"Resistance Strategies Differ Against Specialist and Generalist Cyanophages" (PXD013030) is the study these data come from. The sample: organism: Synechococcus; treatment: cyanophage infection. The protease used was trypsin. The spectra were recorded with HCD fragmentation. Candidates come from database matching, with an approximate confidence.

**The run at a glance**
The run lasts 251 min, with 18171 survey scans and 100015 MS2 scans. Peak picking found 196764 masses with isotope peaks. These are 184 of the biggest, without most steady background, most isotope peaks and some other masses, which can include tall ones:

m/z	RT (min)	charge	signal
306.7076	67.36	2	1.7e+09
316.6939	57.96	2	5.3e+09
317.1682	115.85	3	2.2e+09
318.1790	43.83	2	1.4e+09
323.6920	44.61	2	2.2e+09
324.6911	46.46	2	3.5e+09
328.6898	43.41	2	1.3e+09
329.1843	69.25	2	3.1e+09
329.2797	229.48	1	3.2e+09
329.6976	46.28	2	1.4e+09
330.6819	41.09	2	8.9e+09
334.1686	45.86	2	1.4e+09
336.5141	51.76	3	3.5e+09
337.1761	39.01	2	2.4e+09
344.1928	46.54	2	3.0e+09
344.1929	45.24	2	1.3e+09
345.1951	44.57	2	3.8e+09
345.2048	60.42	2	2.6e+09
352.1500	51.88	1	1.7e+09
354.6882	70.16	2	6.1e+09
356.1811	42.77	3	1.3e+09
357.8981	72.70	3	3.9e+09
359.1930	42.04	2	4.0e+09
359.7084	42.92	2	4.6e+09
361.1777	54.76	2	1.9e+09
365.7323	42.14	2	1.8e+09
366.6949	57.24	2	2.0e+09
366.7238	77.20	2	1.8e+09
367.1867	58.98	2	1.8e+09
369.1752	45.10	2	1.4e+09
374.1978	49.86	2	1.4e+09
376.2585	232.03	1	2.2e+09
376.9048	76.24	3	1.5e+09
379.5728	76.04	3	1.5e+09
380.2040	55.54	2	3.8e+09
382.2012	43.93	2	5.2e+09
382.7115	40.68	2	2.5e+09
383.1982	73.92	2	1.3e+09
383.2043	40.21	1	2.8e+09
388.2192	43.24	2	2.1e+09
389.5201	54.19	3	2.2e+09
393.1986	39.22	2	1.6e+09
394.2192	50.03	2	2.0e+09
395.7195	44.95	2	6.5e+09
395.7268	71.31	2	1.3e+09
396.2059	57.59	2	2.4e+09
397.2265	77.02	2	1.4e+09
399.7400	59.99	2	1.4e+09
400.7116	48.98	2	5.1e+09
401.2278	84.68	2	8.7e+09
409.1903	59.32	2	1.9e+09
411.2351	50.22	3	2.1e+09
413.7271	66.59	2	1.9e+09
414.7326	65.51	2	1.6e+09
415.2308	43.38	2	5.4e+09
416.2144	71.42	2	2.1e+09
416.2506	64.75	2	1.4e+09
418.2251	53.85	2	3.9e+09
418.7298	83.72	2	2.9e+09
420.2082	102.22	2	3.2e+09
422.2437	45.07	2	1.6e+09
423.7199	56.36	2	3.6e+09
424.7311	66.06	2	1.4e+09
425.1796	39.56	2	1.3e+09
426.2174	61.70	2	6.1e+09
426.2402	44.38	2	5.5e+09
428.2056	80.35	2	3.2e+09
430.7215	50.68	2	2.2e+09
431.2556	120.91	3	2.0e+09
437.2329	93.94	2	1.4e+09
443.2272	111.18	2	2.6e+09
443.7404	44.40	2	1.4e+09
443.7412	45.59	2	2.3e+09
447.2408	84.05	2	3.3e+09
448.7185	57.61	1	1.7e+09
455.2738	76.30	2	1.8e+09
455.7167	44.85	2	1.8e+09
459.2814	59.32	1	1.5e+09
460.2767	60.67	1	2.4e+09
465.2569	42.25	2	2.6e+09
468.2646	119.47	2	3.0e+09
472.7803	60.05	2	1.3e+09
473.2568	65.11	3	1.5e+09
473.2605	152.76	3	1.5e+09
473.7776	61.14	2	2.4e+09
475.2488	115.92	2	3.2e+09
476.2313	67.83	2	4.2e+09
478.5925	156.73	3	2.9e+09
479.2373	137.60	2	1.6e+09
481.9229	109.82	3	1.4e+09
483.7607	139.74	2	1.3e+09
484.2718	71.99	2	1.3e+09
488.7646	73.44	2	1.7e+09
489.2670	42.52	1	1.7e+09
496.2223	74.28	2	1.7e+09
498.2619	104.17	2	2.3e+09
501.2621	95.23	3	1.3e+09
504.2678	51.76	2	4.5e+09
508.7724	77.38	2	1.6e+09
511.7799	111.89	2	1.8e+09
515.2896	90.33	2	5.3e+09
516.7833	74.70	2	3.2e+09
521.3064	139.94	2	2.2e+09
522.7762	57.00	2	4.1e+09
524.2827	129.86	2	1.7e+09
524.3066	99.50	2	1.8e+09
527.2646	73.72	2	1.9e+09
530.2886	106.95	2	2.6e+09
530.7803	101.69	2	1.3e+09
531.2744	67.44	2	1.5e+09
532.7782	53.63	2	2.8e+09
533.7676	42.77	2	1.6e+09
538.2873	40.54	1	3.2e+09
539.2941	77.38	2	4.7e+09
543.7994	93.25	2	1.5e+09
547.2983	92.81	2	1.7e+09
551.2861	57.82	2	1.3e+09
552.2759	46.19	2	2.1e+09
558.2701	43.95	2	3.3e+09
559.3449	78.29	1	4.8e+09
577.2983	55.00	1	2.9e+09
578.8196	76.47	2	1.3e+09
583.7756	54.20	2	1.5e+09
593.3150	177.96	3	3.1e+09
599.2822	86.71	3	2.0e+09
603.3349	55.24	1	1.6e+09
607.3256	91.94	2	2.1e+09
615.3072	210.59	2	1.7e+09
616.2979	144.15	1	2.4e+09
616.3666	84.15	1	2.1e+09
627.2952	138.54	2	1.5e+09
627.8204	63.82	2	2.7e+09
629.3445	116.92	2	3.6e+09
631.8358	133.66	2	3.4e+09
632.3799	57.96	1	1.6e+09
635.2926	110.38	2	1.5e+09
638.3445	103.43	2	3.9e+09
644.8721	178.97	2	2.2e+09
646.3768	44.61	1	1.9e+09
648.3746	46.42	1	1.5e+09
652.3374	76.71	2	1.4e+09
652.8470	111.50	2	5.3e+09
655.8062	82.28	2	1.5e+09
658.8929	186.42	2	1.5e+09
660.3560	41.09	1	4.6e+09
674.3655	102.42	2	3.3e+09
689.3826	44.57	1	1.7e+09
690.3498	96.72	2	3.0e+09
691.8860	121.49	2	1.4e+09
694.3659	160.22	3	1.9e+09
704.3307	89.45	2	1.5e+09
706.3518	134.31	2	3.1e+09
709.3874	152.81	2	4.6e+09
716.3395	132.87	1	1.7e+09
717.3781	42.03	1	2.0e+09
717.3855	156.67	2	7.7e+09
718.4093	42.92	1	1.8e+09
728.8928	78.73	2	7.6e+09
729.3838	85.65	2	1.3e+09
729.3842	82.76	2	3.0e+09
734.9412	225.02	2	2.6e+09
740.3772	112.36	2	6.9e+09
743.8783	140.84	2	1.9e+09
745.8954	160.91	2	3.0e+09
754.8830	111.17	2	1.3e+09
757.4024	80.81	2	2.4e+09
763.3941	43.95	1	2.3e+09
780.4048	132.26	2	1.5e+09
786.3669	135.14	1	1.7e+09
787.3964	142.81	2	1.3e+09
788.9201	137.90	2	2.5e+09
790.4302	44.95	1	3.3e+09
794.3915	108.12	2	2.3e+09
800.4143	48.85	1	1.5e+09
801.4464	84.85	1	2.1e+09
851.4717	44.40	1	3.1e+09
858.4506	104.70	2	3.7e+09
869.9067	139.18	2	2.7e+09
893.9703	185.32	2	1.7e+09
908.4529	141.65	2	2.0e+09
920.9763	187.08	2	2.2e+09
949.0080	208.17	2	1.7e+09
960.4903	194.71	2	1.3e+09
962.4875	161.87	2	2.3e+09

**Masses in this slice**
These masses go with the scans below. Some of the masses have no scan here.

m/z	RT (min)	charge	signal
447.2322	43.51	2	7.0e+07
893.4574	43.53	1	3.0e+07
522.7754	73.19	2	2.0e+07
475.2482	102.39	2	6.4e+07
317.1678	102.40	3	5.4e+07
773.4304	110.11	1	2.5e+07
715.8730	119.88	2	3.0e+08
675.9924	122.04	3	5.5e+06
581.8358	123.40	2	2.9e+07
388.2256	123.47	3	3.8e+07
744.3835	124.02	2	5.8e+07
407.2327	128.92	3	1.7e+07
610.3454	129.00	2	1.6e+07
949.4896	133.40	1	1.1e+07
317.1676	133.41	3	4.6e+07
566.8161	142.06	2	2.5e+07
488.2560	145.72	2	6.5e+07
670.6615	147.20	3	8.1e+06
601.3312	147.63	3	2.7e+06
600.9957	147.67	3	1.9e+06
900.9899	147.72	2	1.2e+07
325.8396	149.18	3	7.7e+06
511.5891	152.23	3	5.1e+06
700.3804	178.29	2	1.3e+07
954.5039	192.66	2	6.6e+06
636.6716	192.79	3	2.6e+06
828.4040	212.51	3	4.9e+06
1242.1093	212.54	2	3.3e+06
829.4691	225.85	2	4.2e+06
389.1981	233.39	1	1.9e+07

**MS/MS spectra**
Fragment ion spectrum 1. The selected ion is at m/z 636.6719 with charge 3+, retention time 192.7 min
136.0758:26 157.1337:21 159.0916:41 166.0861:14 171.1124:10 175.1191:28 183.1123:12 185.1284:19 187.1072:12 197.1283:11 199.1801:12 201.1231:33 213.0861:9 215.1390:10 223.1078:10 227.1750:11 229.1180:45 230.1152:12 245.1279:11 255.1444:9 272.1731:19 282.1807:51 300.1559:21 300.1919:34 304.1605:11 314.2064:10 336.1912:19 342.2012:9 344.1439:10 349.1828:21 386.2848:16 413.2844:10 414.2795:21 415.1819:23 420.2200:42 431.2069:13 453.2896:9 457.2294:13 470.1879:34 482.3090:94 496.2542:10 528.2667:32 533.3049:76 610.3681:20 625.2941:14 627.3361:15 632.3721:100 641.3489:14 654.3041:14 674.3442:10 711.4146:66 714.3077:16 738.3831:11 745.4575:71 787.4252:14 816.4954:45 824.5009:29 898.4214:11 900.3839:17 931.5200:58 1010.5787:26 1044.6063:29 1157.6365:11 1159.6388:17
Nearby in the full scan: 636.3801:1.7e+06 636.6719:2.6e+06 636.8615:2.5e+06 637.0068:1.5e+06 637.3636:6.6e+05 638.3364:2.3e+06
Ions assigned: 175.1191 [y1 +R] | 272.1731 [y2 +P] | 482.3090 [y4 +PL] | 610.3681 [y5 +Q] | 711.4146 [y6 +T] | 824.5009 [y7 +I] | 1010.5787 [y8 +W] | 1157.6365 [y9 +F] | 185.1284 [b2 +LA] | 282.1807 [b3 +P] | 654.3041 [b6 +DEQ] | 898.4214 [b8 +PF] | 255.1444 [y2-NH3] | 157.1337 [a2] | 431.2069 [int. PFW] | 470.1879 [int. PDEQ] | 714.3077 [int. PDEQPF] | 159.0916 [imm W]
Match: LAPDEQPFWITQPLPR
Probability correct: 0.99

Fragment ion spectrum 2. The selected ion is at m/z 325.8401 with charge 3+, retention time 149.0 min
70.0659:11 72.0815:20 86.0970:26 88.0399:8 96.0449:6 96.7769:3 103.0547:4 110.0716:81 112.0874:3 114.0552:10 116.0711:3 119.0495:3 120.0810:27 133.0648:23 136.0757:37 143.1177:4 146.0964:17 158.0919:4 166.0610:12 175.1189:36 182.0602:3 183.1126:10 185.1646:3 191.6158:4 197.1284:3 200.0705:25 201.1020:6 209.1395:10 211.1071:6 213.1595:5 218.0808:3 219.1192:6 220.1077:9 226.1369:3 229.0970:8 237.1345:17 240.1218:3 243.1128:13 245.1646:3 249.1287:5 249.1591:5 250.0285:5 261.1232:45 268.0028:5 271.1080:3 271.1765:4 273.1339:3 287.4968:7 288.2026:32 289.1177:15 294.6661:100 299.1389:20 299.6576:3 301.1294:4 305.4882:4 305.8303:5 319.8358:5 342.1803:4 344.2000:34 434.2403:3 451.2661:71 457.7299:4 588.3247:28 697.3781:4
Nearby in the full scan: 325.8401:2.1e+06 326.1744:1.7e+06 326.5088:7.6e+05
Ions assigned: 175.1189 [y1 +R] | 288.2026 [y2 +L] | 451.2661 [y3 +Y] | 226.1369 [y3++] | 588.3247 [y4 +H] | 294.6661 [y4++] | 344.2000 [y5++ +V] | 289.1177 [b2 +[Delta:H(2)C(2)]-DF] | 158.0919 [y1-NH3] | 271.1765 [y2-NH3] | 434.2403 [y3-NH3] | 271.1080 [b2-H2O] | 114.0552 [a1] | 261.1232 [a2] | 319.8358 [p-H2O+++] | 209.1395 [int. VH-CO] | 237.1345 [int. VH] | 273.1339 [int. HY-CO] | 301.1294 [int. HY] | 72.0815 [imm V] | 86.0970 [imm L/I] | 88.0399 [imm D] | 110.0716 [imm H] | 112.0874 [imm R-NH3] | 120.0810 [imm F] | 136.0757 [imm Y]
Match: [Delta:H(2)C(2)]-DFVHYLR
Probability correct: 0.80
Other contenders: other, 0.20

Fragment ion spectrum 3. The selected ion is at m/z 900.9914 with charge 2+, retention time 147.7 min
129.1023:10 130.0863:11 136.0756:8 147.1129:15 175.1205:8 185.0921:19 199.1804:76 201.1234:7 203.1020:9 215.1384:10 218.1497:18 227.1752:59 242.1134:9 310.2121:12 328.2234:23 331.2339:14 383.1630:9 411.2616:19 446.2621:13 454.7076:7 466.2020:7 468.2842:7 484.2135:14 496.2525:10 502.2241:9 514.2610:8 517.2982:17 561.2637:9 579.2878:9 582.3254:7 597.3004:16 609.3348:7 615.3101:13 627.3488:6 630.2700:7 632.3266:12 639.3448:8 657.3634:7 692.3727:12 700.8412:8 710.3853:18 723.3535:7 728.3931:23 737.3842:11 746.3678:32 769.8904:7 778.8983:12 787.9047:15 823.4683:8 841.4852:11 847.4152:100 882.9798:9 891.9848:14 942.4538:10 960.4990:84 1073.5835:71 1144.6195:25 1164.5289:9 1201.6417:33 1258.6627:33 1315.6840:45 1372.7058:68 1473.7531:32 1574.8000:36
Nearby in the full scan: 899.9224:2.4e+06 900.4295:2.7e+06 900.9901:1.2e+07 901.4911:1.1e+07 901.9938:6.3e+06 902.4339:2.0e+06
Ions assigned: 147.1129 [y1 +K] | 218.1497 [y2 +A] | 331.2339 [y3 +L] | 446.2621 [y4 +D] | 517.2982 [y5 +A] | 632.3266 [y6 +D] | 746.3678 [y7 +N] | 847.4152 [y8 +T] | 960.4990 [y9 +L] | 1073.5835 [y10 +L] | 1144.6195 [y11 +A] | 1201.6417 [y12 +G] | 1258.6627 [y13 +G] | 1315.6840 [y14 +G] | 1372.7058 [y15 +G] | 1473.7531 [y16 +T] | 737.3842 [y16++] | 1574.8000 [y17 +T] | 787.9047 [y17++] | 227.1752 [b2 +LI] | 328.2234 [b3 +T] | 728.3931 [b9] | 841.4852 [b10 +L] | 129.1023 [y1-H2O] | 130.0863 [y1-NH3] | 201.1234 [y2-NH3] | 778.8983 [y17-H2O++] | 310.2121 [b3-H2O] | 411.2616 [b4-H2O] | 468.2842 [b5-H2O] | 582.3254 [b7-H2O] | 639.3448 [b8-H2O] | 710.3853 [b9-H2O] | 823.4683 [b10-H2O] | 199.1804 [a2] | 891.9848 [p-H2O++] | 185.0921 [int. TT-H2O] | 203.1020 [int. TT] | 215.1384 [int. IT]
Match: LITTGGGGALLTNDADLAK
Probability correct: 0.99

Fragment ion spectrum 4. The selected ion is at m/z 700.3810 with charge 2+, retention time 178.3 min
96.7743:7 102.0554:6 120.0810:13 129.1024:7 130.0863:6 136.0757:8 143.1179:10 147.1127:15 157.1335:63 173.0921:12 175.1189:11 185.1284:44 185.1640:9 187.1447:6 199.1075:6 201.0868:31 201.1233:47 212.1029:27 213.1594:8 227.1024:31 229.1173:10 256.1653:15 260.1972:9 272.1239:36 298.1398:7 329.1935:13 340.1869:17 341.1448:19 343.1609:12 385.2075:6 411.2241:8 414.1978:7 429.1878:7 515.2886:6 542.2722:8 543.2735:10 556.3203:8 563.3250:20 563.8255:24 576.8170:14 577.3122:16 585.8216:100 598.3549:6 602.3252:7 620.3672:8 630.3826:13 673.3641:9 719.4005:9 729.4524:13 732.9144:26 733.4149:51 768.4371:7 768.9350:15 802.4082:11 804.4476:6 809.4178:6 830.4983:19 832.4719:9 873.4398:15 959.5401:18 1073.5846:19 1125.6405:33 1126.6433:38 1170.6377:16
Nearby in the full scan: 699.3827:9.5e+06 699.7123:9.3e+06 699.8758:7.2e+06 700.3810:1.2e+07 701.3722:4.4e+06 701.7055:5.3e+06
Ions assigned: 147.1127 [y1 +K] | 260.1972 [y2 +L] | 630.3826 [y5 +EQL] | 729.4524 [y6 +V] | 830.4983 [y7 +T] | 959.5401 [y8 +E] | 1073.5846 [y9 +N] | 1170.6377 [y10 +P] | 585.8216 [y10++] | 229.1173 [b2 +DL] | 129.1024 [y1-H2O] | 130.0863 [y1-NH3] | 576.8170 [y10-H2O++] | 577.3122 [y10-NH3++] | 201.1233 [a2] | 341.1448 [int. PNE] | 102.0554 [imm E]
Match: DLPNETVEQLLK via the M+1 peak
Probability correct: 0.99

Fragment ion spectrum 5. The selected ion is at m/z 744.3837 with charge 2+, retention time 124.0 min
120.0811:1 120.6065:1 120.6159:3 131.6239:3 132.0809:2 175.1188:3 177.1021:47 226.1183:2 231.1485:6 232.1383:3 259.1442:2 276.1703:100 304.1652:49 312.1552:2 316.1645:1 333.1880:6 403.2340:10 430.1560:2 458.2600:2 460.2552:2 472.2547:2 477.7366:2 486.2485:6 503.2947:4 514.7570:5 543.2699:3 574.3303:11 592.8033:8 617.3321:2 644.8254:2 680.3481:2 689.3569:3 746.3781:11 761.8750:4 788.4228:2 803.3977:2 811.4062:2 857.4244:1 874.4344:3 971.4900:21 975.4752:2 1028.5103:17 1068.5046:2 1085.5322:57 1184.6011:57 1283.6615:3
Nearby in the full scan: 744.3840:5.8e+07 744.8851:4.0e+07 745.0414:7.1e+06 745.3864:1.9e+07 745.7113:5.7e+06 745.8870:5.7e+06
Ions assigned: 175.1188 [y1 +R] | 232.1383 [y2 +G] | 333.1880 [y3 +T] | 503.2947 [y5 +GL] | 574.3303 [y6 +A] | 689.3569 [y7 +D] | 746.3781 [y8 +G] | 874.4344 [y9 +Q] | 971.4900 [y10 +P] | 486.2485 [y10++] | 1028.5103 [y11 +G] | 514.7570 [y11++] | 1085.5322 [y12 +G] | 543.2699 [y12++] | 1184.6011 [y13 +V] | 592.8033 [y13++] | 1283.6615 [y14 +V] | 304.1652 [b2 +[Carbamidomethyl]-FV] | 403.2340 [b3 +V] | 460.2552 [b4 +G] | 316.1645 [y3-NH3] | 477.7366 [y10-NH3++] | 1068.5046 [y12-NH3] | 177.1021 [a1] | 276.1703 [a2] | 226.1183 [int. PQ] | 120.0811 [imm F]
Match: [Carbamidomethyl]-FVVGGPQGDAGLTGR
Probability correct: 0.80
Other contenders: other, 0.20

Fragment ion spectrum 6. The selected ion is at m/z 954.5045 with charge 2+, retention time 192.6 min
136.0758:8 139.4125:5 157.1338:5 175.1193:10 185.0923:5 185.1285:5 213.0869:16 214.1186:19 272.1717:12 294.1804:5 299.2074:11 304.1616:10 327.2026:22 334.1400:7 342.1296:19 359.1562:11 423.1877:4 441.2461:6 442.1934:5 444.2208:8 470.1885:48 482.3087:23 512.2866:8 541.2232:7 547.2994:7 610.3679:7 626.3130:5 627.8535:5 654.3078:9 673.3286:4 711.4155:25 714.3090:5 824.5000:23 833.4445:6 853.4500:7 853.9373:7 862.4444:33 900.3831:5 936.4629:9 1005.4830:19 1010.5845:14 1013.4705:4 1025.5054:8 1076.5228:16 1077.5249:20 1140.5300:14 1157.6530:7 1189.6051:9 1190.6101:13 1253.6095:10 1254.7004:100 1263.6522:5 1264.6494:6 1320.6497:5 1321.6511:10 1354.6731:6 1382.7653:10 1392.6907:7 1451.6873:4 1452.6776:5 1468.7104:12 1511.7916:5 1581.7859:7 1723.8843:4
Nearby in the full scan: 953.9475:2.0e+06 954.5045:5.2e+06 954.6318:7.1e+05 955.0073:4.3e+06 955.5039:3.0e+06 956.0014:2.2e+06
Same neutral mass as scan 1, in a different charge state and at about the same time. Recurring here: scan 1's y1, y2, y4, y5, y6, y7, y8 and y9.
Ions assigned: 175.1193 [y1 +R] | 272.1717 [y2 +P] | 482.3087 [y4 +PL] | 610.3679 [y5 +Q] | 711.4155 [y6 +T] | 824.5000 [y7 +I] | 1010.5845 [y8 +W] | 1157.6530 [y9 +F] | 1254.7004 [y10 +P] | 627.8535 [y10++] | 1382.7653 [y11 +Q] | 1511.7916 [y12 +E] | 1723.8843 [y14 +PD] | 862.4444 [y14++] | 185.1285 [b2 +LA] | 654.3078 [b6] | 853.9373 [y14-NH3++] | 157.1338 [a2] | 626.3130 [a6] | 185.0923 [int. PD-CO] | 213.0869 [int. PD] | 342.1296 [int. PDE] | 470.1885 [int. PDEQ] | 714.3090 [int. PDEQPF]
Match: LAPDEQPFWITQPLPR
Probability correct: 0.99
Likely also present: YSTYAMLAGDTSILDER, 2+, precursor 953.44. Ions: 304.1616 [y2] | 1005.4830 [y9] | 1076.5228 [y10] | 1189.6051 [y11] | 1320.6497 [y12]

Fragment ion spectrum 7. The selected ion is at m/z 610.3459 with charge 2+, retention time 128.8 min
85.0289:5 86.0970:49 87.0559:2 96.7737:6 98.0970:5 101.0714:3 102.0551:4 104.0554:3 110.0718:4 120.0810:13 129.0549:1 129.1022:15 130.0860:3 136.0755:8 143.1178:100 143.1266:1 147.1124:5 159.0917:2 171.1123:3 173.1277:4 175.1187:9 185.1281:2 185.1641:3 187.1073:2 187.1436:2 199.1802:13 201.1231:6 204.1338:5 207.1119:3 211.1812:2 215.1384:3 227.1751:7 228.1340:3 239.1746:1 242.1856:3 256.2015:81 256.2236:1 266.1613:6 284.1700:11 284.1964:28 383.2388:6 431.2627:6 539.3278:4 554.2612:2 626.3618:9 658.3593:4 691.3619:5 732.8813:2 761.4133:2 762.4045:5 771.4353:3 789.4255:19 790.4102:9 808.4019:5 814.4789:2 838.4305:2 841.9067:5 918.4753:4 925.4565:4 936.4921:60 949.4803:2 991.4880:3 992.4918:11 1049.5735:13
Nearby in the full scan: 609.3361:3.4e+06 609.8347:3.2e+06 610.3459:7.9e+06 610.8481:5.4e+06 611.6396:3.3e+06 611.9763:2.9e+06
Ions assigned: 147.1124 [y1 +K] | 284.1700 [y2 +H] | 383.2388 [y3 +V] | 539.3278 [y5 +GV] | 626.3618 [y6 +S] | 789.4255 [y7 +Y] | 936.4921 [y8 +F] | 1049.5735 [y9 +L] | 171.1123 [b1 +[Carbamidomethyl]-I] | 284.1964 [b2 +L] | 431.2627 [b3 +F] | 129.1022 [y1-H2O] | 130.0860 [y1-NH3] | 266.1613 [y2-H2O] | 918.4753 [y8-H2O] | 143.1178 [a1] | 256.2015 [a2] | 86.0970 [imm L/I] | 110.0718 [imm H] | 120.0810 [imm F] | 136.0755 [imm Y]
Match: [Carbamidomethyl]-ILFYSGVVHK
Probability correct: 0.85
Other contenders: other, 0.15

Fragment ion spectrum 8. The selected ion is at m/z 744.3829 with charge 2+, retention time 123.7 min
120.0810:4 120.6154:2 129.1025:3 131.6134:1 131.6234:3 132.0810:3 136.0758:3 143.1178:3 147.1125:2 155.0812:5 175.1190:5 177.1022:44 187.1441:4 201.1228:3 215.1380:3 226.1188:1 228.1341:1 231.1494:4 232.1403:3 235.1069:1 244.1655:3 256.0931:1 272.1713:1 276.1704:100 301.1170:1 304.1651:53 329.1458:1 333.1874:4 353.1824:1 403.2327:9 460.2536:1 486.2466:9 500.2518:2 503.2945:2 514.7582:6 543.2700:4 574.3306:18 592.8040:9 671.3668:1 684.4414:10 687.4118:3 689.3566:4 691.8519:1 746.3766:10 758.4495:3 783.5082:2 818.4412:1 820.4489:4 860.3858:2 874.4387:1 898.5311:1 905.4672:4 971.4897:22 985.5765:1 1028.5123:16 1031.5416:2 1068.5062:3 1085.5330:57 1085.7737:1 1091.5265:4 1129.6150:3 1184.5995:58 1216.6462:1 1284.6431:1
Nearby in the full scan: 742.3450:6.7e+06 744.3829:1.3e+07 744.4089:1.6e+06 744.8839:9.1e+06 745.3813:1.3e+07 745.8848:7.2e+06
Ions assigned: 175.1190 [y1 +R] | 232.1403 [y2 +G] | 333.1874 [y3 +T] | 503.2945 [y5 +GL] | 574.3306 [y6 +A] | 689.3566 [y7 +D] | 746.3766 [y8 +G] | 874.4387 [y9 +Q] | 971.4897 [y10 +P] | 486.2466 [y10++] | 1028.5123 [y11 +G] | 514.7582 [y11++] | 1085.5330 [y12 +G] | 543.2700 [y12++] | 1184.5995 [y13 +V] | 592.8040 [y13++] | 304.1651 [b2 +[Carbamidomethyl]-FV] | 403.2327 [b3 +V] | 460.2536 [b4 +G] | 1068.5062 [y12-NH3] | 177.1022 [a1] | 276.1704 [a2] | 155.0812 [int. GP] | 187.1441 [int. LT-CO] | 215.1380 [int. LT] | 226.1188 [int. PQ] | 120.0810 [imm F]
Match: [Carbamidomethyl]-FVVGGPQGDAGLTGR
Probability correct: 0.55
Other contenders: other, 0.45

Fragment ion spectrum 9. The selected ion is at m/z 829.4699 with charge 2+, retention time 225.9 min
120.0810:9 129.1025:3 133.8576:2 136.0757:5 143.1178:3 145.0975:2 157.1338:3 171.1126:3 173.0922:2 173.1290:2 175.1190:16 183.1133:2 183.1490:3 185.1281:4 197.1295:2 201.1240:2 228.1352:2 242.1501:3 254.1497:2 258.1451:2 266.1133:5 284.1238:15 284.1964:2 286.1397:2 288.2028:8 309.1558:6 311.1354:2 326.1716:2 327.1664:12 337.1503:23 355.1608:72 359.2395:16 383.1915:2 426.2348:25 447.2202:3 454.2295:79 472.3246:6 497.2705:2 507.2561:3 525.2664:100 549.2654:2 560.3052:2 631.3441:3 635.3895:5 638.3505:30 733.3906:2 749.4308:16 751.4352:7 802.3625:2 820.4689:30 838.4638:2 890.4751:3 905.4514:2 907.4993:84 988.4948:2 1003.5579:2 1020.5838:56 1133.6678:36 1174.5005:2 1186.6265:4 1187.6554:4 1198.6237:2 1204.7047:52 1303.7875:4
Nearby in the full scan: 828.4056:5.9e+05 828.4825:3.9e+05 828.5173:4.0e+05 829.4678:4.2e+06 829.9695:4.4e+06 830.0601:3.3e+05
Ions assigned: 175.1190 [y1 +R] | 288.2028 [y2 +L] | 359.2395 [y3 +A] | 472.3246 [y4 +L] | 635.3895 [y5 +Y] | 749.4308 [y6 +N] | 820.4689 [y7 +A] | 907.4993 [y8 +S] | 1020.5838 [y9 +L] | 1133.6678 [y10 +L] | 1204.7047 [y11 +A] | 284.1238 [b3 +[Gln->pyro-Glu]-QAT] | 355.1608 [b4 +A] | 454.2295 [b5 +V] | 525.2664 [b6 +A] | 638.3505 [b7 +L] | 751.4352 [b8 +L] | 838.4638 [b9 +S] | 890.4751 [y8-NH3] | 1003.5579 [y9-NH3] | 266.1133 [b3-H2O] | 337.1503 [b4-H2O] | 507.2561 [b6-H2O] | 327.1664 [a4] | 426.2348 [a5] | 497.2705 [a6] | 143.1178 [int. AV-CO] | 145.0975 [int. AT-CO] | 157.1338 [int. AL-CO] | 171.1126 [int. AV] | 173.0922 [int. AT] | 173.1290 [int. LS-CO] | 183.1133 [int. LS-H2O] | 185.1281 [int. AL] | 201.1240 [int. LS] | 242.1501 [int. AVA] | 284.1964 [int. VAL] | 136.0757 [imm Y]
Match: [Gln->pyro-Glu]-QATAVALLSANYLALR
Probability correct: 0.99

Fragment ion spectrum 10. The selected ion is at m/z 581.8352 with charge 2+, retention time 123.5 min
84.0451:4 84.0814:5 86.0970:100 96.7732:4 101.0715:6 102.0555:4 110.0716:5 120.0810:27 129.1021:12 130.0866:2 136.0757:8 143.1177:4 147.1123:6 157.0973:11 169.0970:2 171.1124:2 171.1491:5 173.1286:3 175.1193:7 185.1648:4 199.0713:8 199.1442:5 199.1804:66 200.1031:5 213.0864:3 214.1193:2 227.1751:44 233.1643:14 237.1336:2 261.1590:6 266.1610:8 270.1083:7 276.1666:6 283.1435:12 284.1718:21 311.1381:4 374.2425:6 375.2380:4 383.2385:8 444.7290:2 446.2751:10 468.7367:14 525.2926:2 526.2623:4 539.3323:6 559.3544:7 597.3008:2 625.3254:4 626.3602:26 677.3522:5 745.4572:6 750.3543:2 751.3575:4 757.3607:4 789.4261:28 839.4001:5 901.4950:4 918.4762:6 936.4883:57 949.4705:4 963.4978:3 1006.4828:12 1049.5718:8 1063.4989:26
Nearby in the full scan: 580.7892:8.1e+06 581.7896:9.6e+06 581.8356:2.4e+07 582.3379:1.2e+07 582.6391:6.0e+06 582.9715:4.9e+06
Relative to scan 7, the neutral mass is about 57.02 Da lighter. Shared peaks include that scan's y1, y2, y3, y5, y6, y7, y8 and y9. Moved by the same mass: scan 7's b2 to 227.1751, b3 to 374.2425.
Ions assigned: 147.1123 [y1 +K] | 284.1718 [y2 +H] | 383.2385 [y3 +V] | 539.3323 [y5 +GV] | 626.3602 [y6 +S] | 789.4261 [y7 +Y] | 936.4883 [y8 +F] | 1049.5718 [y9 +L] | 525.2926 [y9++] | 227.1751 [b2 +IL] | 374.2425 [b3 +F] | 129.1021 [y1-H2O] | 130.0866 [y1-NH3] | 266.1610 [y2-H2O] | 918.4762 [y8-H2O] | 199.1804 [a2] | 157.0973 [int. GV] | 171.1491 [int. VV-CO] | 199.1442 [int. VV] | 233.1643 [int. LF-CO] | 237.1336 [int. VH] | 261.1590 [int. LF] | 283.1435 [int. FY-CO] | 311.1381 [int. FY] | 84.0814 [imm K-NH3] | 86.0970 [imm L/I] | 110.0716 [imm H] | 120.0810 [imm F] | 136.0757 [imm Y]
Match: ILFYSGVVHK
Probability correct: 0.99

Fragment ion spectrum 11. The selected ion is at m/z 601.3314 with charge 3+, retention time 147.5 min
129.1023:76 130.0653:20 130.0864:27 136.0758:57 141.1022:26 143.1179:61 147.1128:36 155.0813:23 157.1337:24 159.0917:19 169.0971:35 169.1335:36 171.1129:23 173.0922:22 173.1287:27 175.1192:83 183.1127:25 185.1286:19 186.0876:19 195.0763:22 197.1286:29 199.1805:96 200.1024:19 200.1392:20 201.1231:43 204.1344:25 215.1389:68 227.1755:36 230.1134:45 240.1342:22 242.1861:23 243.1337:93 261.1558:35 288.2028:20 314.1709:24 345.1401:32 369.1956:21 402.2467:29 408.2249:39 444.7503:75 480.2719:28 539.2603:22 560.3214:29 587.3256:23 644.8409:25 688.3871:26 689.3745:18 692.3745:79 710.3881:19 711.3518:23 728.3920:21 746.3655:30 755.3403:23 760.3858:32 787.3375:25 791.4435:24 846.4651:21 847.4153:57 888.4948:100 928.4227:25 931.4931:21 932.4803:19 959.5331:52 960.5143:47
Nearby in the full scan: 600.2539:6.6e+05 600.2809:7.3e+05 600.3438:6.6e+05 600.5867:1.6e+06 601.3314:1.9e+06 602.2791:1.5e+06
Ions assigned: 147.1128 [y1 +K] | 746.3655 [y7] | 847.4153 [y8 +T] | 227.1755 [b2 +LI] | 728.3920 [b9] | 129.1023 [y1-H2O] | 130.0864 [y1-NH3] | 200.1392 [y2-H2O] | 201.1231 [y2-NH3] | 710.3881 [b9-H2O] | 199.1805 [a2]
Match: LITTGGGGALLTNDADLAK via the M+1 peak
Probability correct: 0.90

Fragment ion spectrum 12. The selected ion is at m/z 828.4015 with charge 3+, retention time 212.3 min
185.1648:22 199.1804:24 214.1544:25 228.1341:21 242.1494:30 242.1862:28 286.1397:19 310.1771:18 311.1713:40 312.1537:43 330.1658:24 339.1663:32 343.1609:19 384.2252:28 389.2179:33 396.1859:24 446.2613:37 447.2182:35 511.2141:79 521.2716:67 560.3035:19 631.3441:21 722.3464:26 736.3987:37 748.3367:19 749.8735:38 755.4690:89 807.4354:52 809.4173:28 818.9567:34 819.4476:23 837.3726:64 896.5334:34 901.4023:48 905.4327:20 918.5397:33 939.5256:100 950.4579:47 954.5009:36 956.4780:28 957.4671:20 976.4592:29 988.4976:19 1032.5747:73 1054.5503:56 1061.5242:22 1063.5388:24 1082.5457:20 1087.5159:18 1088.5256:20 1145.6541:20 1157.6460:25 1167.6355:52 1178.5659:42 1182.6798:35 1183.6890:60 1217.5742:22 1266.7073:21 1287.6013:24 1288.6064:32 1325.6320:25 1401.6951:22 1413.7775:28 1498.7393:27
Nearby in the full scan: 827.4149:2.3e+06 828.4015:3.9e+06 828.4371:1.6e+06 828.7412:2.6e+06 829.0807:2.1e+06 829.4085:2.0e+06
Ions assigned: 310.1771 [y2 +YK] | 736.3987 [y7] | 807.4354 [y8 +A] | 954.5009 [y9 +F] | 1082.5457 [y10 +Q] | 748.3367 [b7] | 976.4592 [b9 +LD] | 185.1648 [a2]
Match: LVDAFSDLDPAGAEQFAANAAVYK
Probability correct: 0.90

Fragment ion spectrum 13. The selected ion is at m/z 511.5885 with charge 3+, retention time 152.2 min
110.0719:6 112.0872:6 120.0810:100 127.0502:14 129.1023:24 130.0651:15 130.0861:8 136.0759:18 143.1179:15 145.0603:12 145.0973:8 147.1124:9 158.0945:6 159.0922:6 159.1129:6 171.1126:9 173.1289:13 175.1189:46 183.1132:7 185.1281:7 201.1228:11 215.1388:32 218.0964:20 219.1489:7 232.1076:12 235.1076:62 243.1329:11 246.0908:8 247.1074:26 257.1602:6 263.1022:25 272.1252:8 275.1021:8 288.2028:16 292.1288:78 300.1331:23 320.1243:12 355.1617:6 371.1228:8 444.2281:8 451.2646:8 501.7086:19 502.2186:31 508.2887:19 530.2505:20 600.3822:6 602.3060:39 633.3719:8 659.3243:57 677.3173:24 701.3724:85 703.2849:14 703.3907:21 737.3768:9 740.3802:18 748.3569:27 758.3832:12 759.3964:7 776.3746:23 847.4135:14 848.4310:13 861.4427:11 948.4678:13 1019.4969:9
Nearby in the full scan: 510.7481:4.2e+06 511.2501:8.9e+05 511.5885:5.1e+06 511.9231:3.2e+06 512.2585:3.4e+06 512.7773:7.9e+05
Ions assigned: 175.1189 [y1 +R] | 530.2505 [y4 +SMH] | 677.3173 [y5 +F] | 748.3569 [y6 +A] | 861.4427 [y7 +L] | 948.4678 [y8 +S] | 1019.4969 [y9 +A] | 243.1329 [b2 +LE] | 158.0945 [y1-NH3] | 215.1388 [a2] | 272.1252 [int. GDV] | 110.0719 [imm H] | 112.0872 [imm R-NH3] | 120.0810 [imm F]
Match: LEGDVASLAFSMHR
Probability correct: 0.99

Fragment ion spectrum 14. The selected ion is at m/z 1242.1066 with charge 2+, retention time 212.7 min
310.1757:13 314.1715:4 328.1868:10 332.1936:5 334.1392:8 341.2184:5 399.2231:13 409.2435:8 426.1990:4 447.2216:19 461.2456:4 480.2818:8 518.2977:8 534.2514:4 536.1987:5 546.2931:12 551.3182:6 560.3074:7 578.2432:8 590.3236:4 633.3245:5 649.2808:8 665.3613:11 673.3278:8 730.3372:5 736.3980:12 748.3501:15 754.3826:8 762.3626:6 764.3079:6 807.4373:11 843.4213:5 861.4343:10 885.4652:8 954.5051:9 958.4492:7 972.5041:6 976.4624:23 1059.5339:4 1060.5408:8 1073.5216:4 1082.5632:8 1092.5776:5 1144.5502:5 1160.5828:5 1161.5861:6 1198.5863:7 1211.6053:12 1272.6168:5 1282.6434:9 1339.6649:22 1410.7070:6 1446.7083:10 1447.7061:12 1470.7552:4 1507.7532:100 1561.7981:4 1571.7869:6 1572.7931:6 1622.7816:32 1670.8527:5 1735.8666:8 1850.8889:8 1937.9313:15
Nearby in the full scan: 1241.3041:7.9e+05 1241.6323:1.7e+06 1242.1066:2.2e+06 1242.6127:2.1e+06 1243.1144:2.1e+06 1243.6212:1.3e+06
Same neutral mass as scan 12, in a different charge state and at about the same time. The peaks in common include that scan's b7, b9, y2, y7, y8, y9 and y10.
Ions assigned: 310.1757 [y2 +YK] | 409.2435 [y3 +V] | 480.2818 [y4 +A] | 551.3182 [y5 +A] | 665.3613 [y6 +N] | 736.3980 [y7 +A] | 807.4373 [y8 +A] | 954.5051 [y9 +F] | 1082.5632 [y10 +Q] | 1211.6053 [y11 +E] | 1282.6434 [y12 +A] | 1339.6649 [y13 +G] | 1410.7070 [y14 +A] | 1507.7532 [y15 +P] | 754.3826 [y15++] | 1622.7816 [y16 +D] | 1735.8666 [y17 +L] | 1850.8889 [y18 +D] | 1937.9313 [y19 +S] | 328.1868 [b3 +LVD] | 399.2231 [b4 +A] | 546.2931 [b5 +F] | 633.3245 [b6 +S] | 748.3501 [b7 +D] | 861.4343 [b8 +L] | 976.4624 [b9 +D] | 1073.5216 [b10 +P] | 1144.5502 [b11 +A] | 1272.6168 [b13 +GA] | 730.3372 [b7-H2O] | 843.4213 [b8-H2O] | 958.4492 [b9-H2O] | 518.2977 [a5] | 334.1392 [int. DAF] | 426.1990 [int. PAGAE]
Match: LVDAFSDLDPAGAEQFAANAAVYK
Probability correct: 0.99

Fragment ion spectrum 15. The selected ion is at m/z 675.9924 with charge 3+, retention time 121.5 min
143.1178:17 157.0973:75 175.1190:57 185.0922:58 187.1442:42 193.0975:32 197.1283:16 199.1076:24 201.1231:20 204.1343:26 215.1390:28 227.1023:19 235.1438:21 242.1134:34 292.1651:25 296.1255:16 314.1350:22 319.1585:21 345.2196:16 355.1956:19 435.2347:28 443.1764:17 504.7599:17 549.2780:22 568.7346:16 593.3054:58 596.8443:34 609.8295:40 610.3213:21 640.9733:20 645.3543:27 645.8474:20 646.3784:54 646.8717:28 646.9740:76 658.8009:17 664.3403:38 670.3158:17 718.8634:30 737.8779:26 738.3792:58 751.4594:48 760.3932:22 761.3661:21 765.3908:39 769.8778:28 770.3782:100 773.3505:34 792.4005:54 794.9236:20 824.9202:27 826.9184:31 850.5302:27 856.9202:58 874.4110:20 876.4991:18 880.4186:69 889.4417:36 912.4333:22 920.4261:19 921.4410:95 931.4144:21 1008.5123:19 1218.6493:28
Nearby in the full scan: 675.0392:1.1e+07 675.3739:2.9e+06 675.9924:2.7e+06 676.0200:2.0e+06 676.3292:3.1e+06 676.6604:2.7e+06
Ions assigned: 175.1190 [y1 +R] | 435.2347 [y3 +PY] | 593.3054 [y5 +SA] | 664.3403 [y6 +A] | 765.3908 [y7 +T] | 880.4186 [y8 +D] | 1008.5123 [y9 +K] | 504.7599 [y9++] | 1218.6493 [y11 +PL] | 609.8295 [y11++] | 718.8634 [y13++ +M[Oxidation]A] | 792.4005 [y14++ +F] | 856.9202 [y15++ +E] | 921.4410 [y16++ +E] | 185.0922 [b2 +SP] | 314.1350 [b3 +E] | 443.1764 [b4 +E] | 824.9202 [y15-CH4SO++] | 889.4417 [y16-CH4SO++] | 912.4333 [y16-H2O++] | 296.1255 [b3-H2O] | 157.0973 [a2] | 670.3158 [p-NH3+++] | 199.1076 [int. PE-CO] | 227.1023 [int. PE]
Match: SPEEFM[Oxidation]APLKDTASAPYR
Probability correct: 0.99

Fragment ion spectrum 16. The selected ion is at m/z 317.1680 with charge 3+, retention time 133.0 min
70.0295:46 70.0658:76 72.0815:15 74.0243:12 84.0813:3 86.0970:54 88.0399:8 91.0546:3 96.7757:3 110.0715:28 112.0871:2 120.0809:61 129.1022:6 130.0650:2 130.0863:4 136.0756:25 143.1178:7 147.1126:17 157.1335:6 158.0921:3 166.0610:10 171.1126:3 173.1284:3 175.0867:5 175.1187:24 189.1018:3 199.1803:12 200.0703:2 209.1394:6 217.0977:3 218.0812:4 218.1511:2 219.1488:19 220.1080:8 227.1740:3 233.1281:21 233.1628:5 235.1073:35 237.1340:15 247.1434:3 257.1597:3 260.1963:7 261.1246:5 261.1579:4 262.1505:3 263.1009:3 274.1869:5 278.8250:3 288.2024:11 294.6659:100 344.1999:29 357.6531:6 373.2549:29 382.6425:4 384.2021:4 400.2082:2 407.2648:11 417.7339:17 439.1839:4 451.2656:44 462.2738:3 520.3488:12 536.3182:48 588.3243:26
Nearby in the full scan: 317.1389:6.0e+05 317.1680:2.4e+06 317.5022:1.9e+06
Ions assigned: 175.1187 [y1 +R] | 288.2024 [y2 +L] | 451.2656 [y3 +Y] | 588.3243 [y4 +H] | 294.6659 [y4++] | 344.1999 [y5++ +V] | 417.7339 [y6++ +F] | 278.8250 [y6+++] | 263.1009 [b2 +DF] | 158.0921 [y1-NH3] | 88.0399 [a1] | 235.1073 [a2] | 209.1394 [int. VH-CO] | 219.1488 [int. FV-CO] | 237.1340 [int. VH] | 247.1434 [int. FV] | 384.2021 [int. FVH] | 72.0815 [imm V] | 86.0970 [imm L/I] | 110.0715 [imm H] | 112.0871 [imm R-NH3] | 120.0809 [imm F] | 136.0756 [imm Y]
Match: DFVHYLR
Probability correct: 0.99

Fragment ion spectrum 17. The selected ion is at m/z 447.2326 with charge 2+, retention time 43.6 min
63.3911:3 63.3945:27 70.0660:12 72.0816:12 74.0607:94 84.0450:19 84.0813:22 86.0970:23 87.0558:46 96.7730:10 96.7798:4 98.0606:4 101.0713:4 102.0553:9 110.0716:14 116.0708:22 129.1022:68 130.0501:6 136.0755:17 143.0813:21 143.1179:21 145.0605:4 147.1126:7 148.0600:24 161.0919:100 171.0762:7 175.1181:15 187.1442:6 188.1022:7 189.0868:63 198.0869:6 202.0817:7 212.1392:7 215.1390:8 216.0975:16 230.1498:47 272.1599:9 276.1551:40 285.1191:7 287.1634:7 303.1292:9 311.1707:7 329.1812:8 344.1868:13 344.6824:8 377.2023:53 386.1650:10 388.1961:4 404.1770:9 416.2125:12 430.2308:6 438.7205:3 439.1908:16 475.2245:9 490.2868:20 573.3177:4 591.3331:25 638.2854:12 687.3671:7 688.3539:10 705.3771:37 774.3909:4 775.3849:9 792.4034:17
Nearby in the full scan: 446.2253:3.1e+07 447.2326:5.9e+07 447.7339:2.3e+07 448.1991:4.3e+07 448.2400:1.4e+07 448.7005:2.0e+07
Ions assigned: 148.0600 [y1 +E] | 276.1551 [y2 +K] | 377.2023 [y3 +T] | 490.2868 [y4 +I] | 591.3331 [y5 +T] | 705.3771 [y6 +N] | 792.4034 [y7 +S] | 189.0868 [b2 +TS] | 303.1292 [b3 +N] | 404.1770 [b4 +T] | 130.0501 [y1-H2O] | 573.3177 [y5-H2O] | 287.1634 [y5-H2O++] | 687.3671 [y6-H2O] | 688.3539 [y6-NH3] | 344.1868 [y6-H2O++] | 344.6824 [y6-NH3++] | 774.3909 [y7-H2O] | 775.3849 [y7-NH3] | 388.1961 [y7-NH3++] | 171.0762 [b2-H2O] | 285.1191 [b3-H2O] | 386.1650 [b4-H2O] | 74.0607 [a1] | 161.0919 [a2] | 438.7205 [p-NH3++] | 187.1442 [int. TI-CO] | 188.1022 [int. NT-CO] | 198.0869 [int. NT-H2O] | 202.0817 [int. SN] | 212.1392 [int. TK-H2O] | 215.1390 [int. TI] | 216.0975 [int. NT] | 230.1498 [int. TK] | 311.1707 [int. NTI-H2O] | 329.1812 [int. NTI] | 416.2125 [int. SNTI] | 430.2308 [int. NTIT] | 84.0450 [imm E-H2O] | 84.0813 [imm K-NH3] | 86.0970 [imm L/I] | 87.0558 [imm N] | 102.0553 [imm E]
Match: TSNTITKE
Probability correct: 0.99

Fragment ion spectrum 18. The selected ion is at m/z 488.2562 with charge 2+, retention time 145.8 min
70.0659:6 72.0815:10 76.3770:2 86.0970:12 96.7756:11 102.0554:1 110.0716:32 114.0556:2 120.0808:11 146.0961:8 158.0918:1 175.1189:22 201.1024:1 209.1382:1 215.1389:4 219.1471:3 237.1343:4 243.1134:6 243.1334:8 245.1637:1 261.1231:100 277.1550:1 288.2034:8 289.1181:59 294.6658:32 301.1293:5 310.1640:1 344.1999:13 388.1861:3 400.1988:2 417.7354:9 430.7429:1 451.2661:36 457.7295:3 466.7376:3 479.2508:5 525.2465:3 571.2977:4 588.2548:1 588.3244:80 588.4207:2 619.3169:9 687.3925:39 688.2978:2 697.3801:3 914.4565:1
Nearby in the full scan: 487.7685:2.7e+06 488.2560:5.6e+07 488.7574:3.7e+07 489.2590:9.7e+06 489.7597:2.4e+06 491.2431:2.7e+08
Compared with scan 16, the neutral mass is about 26.02 Da heavier. Recurring here: that scan's y1, y2, y3, y4, y4++, y5++ and y6++. Shifted by that mass: that scan's b2 to 289.1181.
Ions assigned: 175.1189 [y1 +R] | 288.2034 [y2 +L] | 451.2661 [y3 +Y] | 588.3244 [y4 +H] | 294.6658 [y4++] | 687.3925 [y5 +V] | 344.1999 [y5++] | 417.7354 [y6++ +F] | 289.1181 [b2 +[Delta:H(2)C(2)]-DF] | 388.1861 [b3 +V] | 525.2465 [b4 +H] | 158.0918 [y1-NH3] | 571.2977 [y4-NH3] | 114.0556 [a1] | 261.1231 [a2] | 479.2508 [p-H2O++] | 209.1382 [int. VH-CO] | 237.1343 [int. VH] | 277.1550 [int. YL] | 301.1293 [int. HY] | 400.1988 [int. VHY] | 72.0815 [imm V] | 86.0970 [imm L/I] | 110.0716 [imm H] | 120.0808 [imm F]
Match: [Delta:H(2)C(2)]-DFVHYLR
Probability correct: 0.80
Other contenders: other, 0.20

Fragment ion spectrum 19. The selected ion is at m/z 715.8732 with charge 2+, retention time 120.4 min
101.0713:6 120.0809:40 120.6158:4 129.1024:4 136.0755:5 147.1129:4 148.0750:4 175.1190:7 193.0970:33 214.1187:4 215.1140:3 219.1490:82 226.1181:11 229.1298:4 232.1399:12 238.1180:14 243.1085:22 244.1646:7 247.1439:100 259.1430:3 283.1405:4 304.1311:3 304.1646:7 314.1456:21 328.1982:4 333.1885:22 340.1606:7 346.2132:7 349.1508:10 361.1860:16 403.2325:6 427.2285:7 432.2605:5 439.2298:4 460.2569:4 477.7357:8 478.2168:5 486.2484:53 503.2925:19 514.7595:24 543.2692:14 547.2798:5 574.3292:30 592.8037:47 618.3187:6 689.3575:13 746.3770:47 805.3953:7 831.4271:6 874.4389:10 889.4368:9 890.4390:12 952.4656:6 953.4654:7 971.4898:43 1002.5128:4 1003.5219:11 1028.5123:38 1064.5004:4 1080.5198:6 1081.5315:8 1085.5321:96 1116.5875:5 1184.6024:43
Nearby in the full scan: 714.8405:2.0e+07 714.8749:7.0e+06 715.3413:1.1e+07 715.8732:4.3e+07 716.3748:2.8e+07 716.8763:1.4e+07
Ions assigned: 175.1190 [y1 +R] | 232.1399 [y2 +G] | 333.1885 [y3 +T] | 503.2925 [y5 +GL] | 574.3292 [y6 +A] | 689.3575 [y7 +D] | 746.3770 [y8 +G] | 874.4389 [y9 +Q] | 971.4898 [y10 +P] | 486.2484 [y10++] | 1028.5123 [y11 +G] | 514.7595 [y11++] | 1085.5321 [y12 +G] | 543.2692 [y12++] | 1184.6024 [y13 +V] | 592.8037 [y13++] | 247.1439 [b2 +FV] | 346.2132 [b3 +V] | 403.2325 [b4 +G] | 460.2569 [b5 +G] | 215.1140 [y2-NH3] | 477.7357 [y10-NH3++] | 328.1982 [b3-H2O] | 1081.5315 [b12-NH3] | 219.1490 [a2] | 432.2605 [a5] | 214.1187 [int. VGG] | 226.1181 [int. PQ] | 283.1405 [int. GPQ] | 340.1606 [int. GGPQ] | 101.0713 [imm Q] | 120.0809 [imm F]
Match: FVVGGPQGDAGLTGR
Probability correct: 0.99

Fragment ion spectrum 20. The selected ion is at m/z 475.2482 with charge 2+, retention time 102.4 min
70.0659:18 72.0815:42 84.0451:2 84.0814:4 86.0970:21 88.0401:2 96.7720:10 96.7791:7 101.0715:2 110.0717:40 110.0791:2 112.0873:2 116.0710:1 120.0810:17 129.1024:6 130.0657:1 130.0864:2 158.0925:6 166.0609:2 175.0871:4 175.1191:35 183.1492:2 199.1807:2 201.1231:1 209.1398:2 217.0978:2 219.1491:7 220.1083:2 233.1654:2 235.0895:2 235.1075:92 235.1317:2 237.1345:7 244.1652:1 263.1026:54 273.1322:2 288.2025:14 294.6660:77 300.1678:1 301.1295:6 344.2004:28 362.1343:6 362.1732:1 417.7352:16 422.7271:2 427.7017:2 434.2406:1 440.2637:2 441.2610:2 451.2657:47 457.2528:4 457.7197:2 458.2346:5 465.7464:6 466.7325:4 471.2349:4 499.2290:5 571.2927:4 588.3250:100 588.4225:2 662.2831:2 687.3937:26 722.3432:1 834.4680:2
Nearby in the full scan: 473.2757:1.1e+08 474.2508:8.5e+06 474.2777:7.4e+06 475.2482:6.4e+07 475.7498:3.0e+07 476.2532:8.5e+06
The same neutral mass as scan 16, at another charge, but 31 min earlier. Recurring here: scan 16's b2, y1, y2, y3, y4, y4++, y5++ and y6++.
Ions assigned: 175.1191 [y1 +R] | 288.2025 [y2 +L] | 451.2657 [y3 +Y] | 588.3250 [y4 +H] | 294.6660 [y4++] | 687.3937 [y5 +V] | 344.2004 [y5++] | 834.4680 [y6 +F] | 417.7352 [y6++] | 263.1026 [b2 +DF] | 362.1732 [b3 +V] | 499.2290 [b4 +H] | 158.0925 [y1-NH3] | 434.2406 [y3-NH3] | 571.2927 [y4-NH3] | 88.0401 [a1] | 235.1075 [a2] | 471.2349 [a4] | 466.7325 [p-NH3++] | 209.1398 [int. VH-CO] | 237.1345 [int. VH] | 273.1322 [int. HY-CO] | 301.1295 [int. HY] | 72.0815 [imm V] | 86.0970 [imm L/I] | 110.0717 [imm H] | 112.0873 [imm R-NH3] | 120.0810 [imm F]
Match: DFVHYLR
Probability correct: 0.99

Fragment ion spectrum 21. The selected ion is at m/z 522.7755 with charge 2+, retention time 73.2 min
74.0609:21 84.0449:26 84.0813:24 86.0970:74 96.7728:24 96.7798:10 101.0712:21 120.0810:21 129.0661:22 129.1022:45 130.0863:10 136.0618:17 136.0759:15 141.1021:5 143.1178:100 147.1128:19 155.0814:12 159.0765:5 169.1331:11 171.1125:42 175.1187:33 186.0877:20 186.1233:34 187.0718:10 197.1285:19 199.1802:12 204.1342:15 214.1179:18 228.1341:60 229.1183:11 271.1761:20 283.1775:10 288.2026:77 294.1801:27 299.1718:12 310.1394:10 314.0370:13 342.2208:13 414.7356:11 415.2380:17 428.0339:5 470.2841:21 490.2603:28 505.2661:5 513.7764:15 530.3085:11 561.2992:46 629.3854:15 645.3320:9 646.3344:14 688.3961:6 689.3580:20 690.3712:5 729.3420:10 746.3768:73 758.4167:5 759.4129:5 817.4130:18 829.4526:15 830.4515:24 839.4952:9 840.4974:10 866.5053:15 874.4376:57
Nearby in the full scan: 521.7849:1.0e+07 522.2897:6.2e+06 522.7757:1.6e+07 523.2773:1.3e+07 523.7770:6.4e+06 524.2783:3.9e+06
Ions assigned: 175.1187 [y1 +R] | 288.2026 [y2 +L] | 490.2603 [y4 +SD] | 561.2992 [y5 +A] | 689.3580 [y6 +Q] | 746.3768 [y7 +G] | 817.4130 [y8 +A] | 874.4376 [y9 +G] | 171.1125 [b2 +GL] | 228.1341 [b3 +G] | 299.1718 [b4 +A] | 271.1761 [y2-NH3] | 143.1178 [a2] | 129.0661 [int. GA] | 159.0765 [int. AS] | 186.0877 [int. GQ] | 229.1183 [int. DL] | 84.0449 [imm Q-NH3] | 86.0970 [imm L/I] | 101.0712 [imm Q]
Match: GLGAGQASDLR
Probability correct: 0.99

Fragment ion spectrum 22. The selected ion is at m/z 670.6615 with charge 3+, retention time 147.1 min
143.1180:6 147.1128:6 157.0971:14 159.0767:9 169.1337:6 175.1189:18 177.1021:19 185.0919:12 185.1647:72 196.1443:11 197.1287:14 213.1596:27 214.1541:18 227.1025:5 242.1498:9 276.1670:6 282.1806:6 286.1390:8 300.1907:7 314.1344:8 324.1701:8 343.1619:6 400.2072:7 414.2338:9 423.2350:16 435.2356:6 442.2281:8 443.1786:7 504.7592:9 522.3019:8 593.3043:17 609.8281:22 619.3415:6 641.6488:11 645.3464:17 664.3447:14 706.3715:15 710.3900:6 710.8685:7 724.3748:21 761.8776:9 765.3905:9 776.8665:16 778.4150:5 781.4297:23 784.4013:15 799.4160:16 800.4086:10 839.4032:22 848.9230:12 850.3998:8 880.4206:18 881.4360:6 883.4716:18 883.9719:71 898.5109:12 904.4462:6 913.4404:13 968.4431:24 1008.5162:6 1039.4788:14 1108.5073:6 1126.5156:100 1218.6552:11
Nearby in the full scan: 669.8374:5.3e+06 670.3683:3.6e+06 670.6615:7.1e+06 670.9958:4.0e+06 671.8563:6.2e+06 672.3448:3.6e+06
Against scan 15, this peptide measures about 15.99 Da lighter. Recurring here: that scan's y5, y6, y7, y8, y9, y9++, y11 and y11++. Moved by the same mass, divided by the ion's charge: scan 15's y13++ to 710.8685, y14++ to 784.4013, y15++ to 848.9230, y16++ to 913.4404.
Ions assigned: 175.1189 [y1 +R] | 435.2356 [y3 +PY] | 593.3043 [y5 +SA] | 664.3447 [y6 +A] | 765.3905 [y7 +T] | 880.4206 [y8 +D] | 1008.5162 [y9 +K] | 504.7592 [y9++] | 1218.6552 [y11 +PL] | 609.8281 [y11++] | 645.3464 [y12++ +A] | 710.8685 [y13++ +M] | 784.4013 [y14++ +F] | 848.9230 [y15++ +E] | 913.4404 [y16++ +E] | 641.6488 [y17+++ +P] | 185.0919 [b2 +SP] | 314.1344 [b3 +E] | 443.1786 [b4 +E] | 904.4462 [y16-H2O++] | 157.0971 [a2] | 286.1390 [a3] | 282.1806 [int. APL]
Match: SPEEFMAPLKDTASAPYR
Probability correct: 0.99

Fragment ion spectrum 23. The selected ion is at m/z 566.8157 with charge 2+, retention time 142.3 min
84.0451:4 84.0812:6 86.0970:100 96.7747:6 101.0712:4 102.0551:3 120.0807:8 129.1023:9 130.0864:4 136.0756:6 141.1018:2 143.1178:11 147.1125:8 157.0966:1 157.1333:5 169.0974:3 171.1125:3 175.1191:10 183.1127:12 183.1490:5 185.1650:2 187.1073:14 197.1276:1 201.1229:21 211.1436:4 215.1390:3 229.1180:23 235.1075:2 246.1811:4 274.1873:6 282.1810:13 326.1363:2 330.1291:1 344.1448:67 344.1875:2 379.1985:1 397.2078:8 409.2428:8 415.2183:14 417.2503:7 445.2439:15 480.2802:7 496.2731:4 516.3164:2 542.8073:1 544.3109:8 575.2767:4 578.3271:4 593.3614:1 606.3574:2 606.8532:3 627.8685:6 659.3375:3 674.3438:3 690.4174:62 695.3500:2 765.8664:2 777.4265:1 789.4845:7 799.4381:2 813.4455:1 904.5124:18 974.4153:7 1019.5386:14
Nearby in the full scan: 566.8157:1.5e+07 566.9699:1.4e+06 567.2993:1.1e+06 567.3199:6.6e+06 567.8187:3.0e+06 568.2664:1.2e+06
Ions assigned: 147.1125 [y1 +K] | 246.1811 [y2 +V] | 409.2428 [y3 +Y] | 480.2802 [y4 +A] | 593.3614 [y5 +L] | 690.4174 [y6 +P] | 789.4845 [y7 +V] | 904.5124 [y8 +D] | 1019.5386 [y9 +D] | 229.1180 [b2 +LD] | 344.1448 [b3 +D] | 129.1023 [y1-H2O] | 130.0864 [y1-NH3] | 326.1363 [b3-H2O] | 201.1229 [a2] | 183.1490 [int. PL-CO] | 197.1276 [int. VP] | 211.1436 [int. PL] | 235.1075 [int. AY] | 282.1810 [int. PLA] | 330.1291 [int. DDV] | 445.2439 [int. PLAY] | 544.3109 [int. PLAYV] | 84.0812 [imm K-NH3] | 86.0970 [imm L/I] | 136.0756 [imm Y]
Match: LDDVPLAYVK
Probability correct: 0.99

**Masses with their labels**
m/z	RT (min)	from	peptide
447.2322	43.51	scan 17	TSNTITKE
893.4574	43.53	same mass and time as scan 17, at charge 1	TSNTITKE
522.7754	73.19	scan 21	GLGAGQASDLR
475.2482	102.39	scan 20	DFVHYLR
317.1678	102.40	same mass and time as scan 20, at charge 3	DFVHYLR
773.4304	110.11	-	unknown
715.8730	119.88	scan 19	FVVGGPQGDAGLTGR
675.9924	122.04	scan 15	SPEEFM[Oxidation]APLKDTASAPYR
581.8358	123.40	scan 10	ILFYSGVVHK
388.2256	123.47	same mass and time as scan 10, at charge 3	ILFYSGVVHK
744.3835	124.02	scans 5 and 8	[Carbamidomethyl]-FVVGGPQGDAGLTGR (uncertain)
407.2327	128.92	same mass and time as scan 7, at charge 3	[Carbamidomethyl]-ILFYSGVVHK
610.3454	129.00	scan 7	[Carbamidomethyl]-ILFYSGVVHK
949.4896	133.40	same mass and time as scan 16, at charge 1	DFVHYLR
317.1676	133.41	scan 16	DFVHYLR
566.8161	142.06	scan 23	LDDVPLAYVK
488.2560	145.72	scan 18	[Delta:H(2)C(2)]-DFVHYLR (uncertain)
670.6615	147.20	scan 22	SPEEFMAPLKDTASAPYR
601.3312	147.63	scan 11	LITTGGGGALLTNDADLAK via the M+1 peak
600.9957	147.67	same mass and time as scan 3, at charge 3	LITTGGGGALLTNDADLAK
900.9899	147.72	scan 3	LITTGGGGALLTNDADLAK
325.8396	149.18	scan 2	[Delta:H(2)C(2)]-DFVHYLR (uncertain)
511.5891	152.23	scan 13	LEGDVASLAFSMHR
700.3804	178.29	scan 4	DLPNETVEQLLK via the M+1 peak
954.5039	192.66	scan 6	LAPDEQPFWITQPLPR
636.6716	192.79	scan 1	LAPDEQPFWITQPLPR
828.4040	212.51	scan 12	LVDAFSDLDPAGAEQFAANAAVYK
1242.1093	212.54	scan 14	LVDAFSDLDPAGAEQFAANAAVYK
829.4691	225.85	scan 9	[Gln->pyro-Glu]-QATAVALLSANYLALR
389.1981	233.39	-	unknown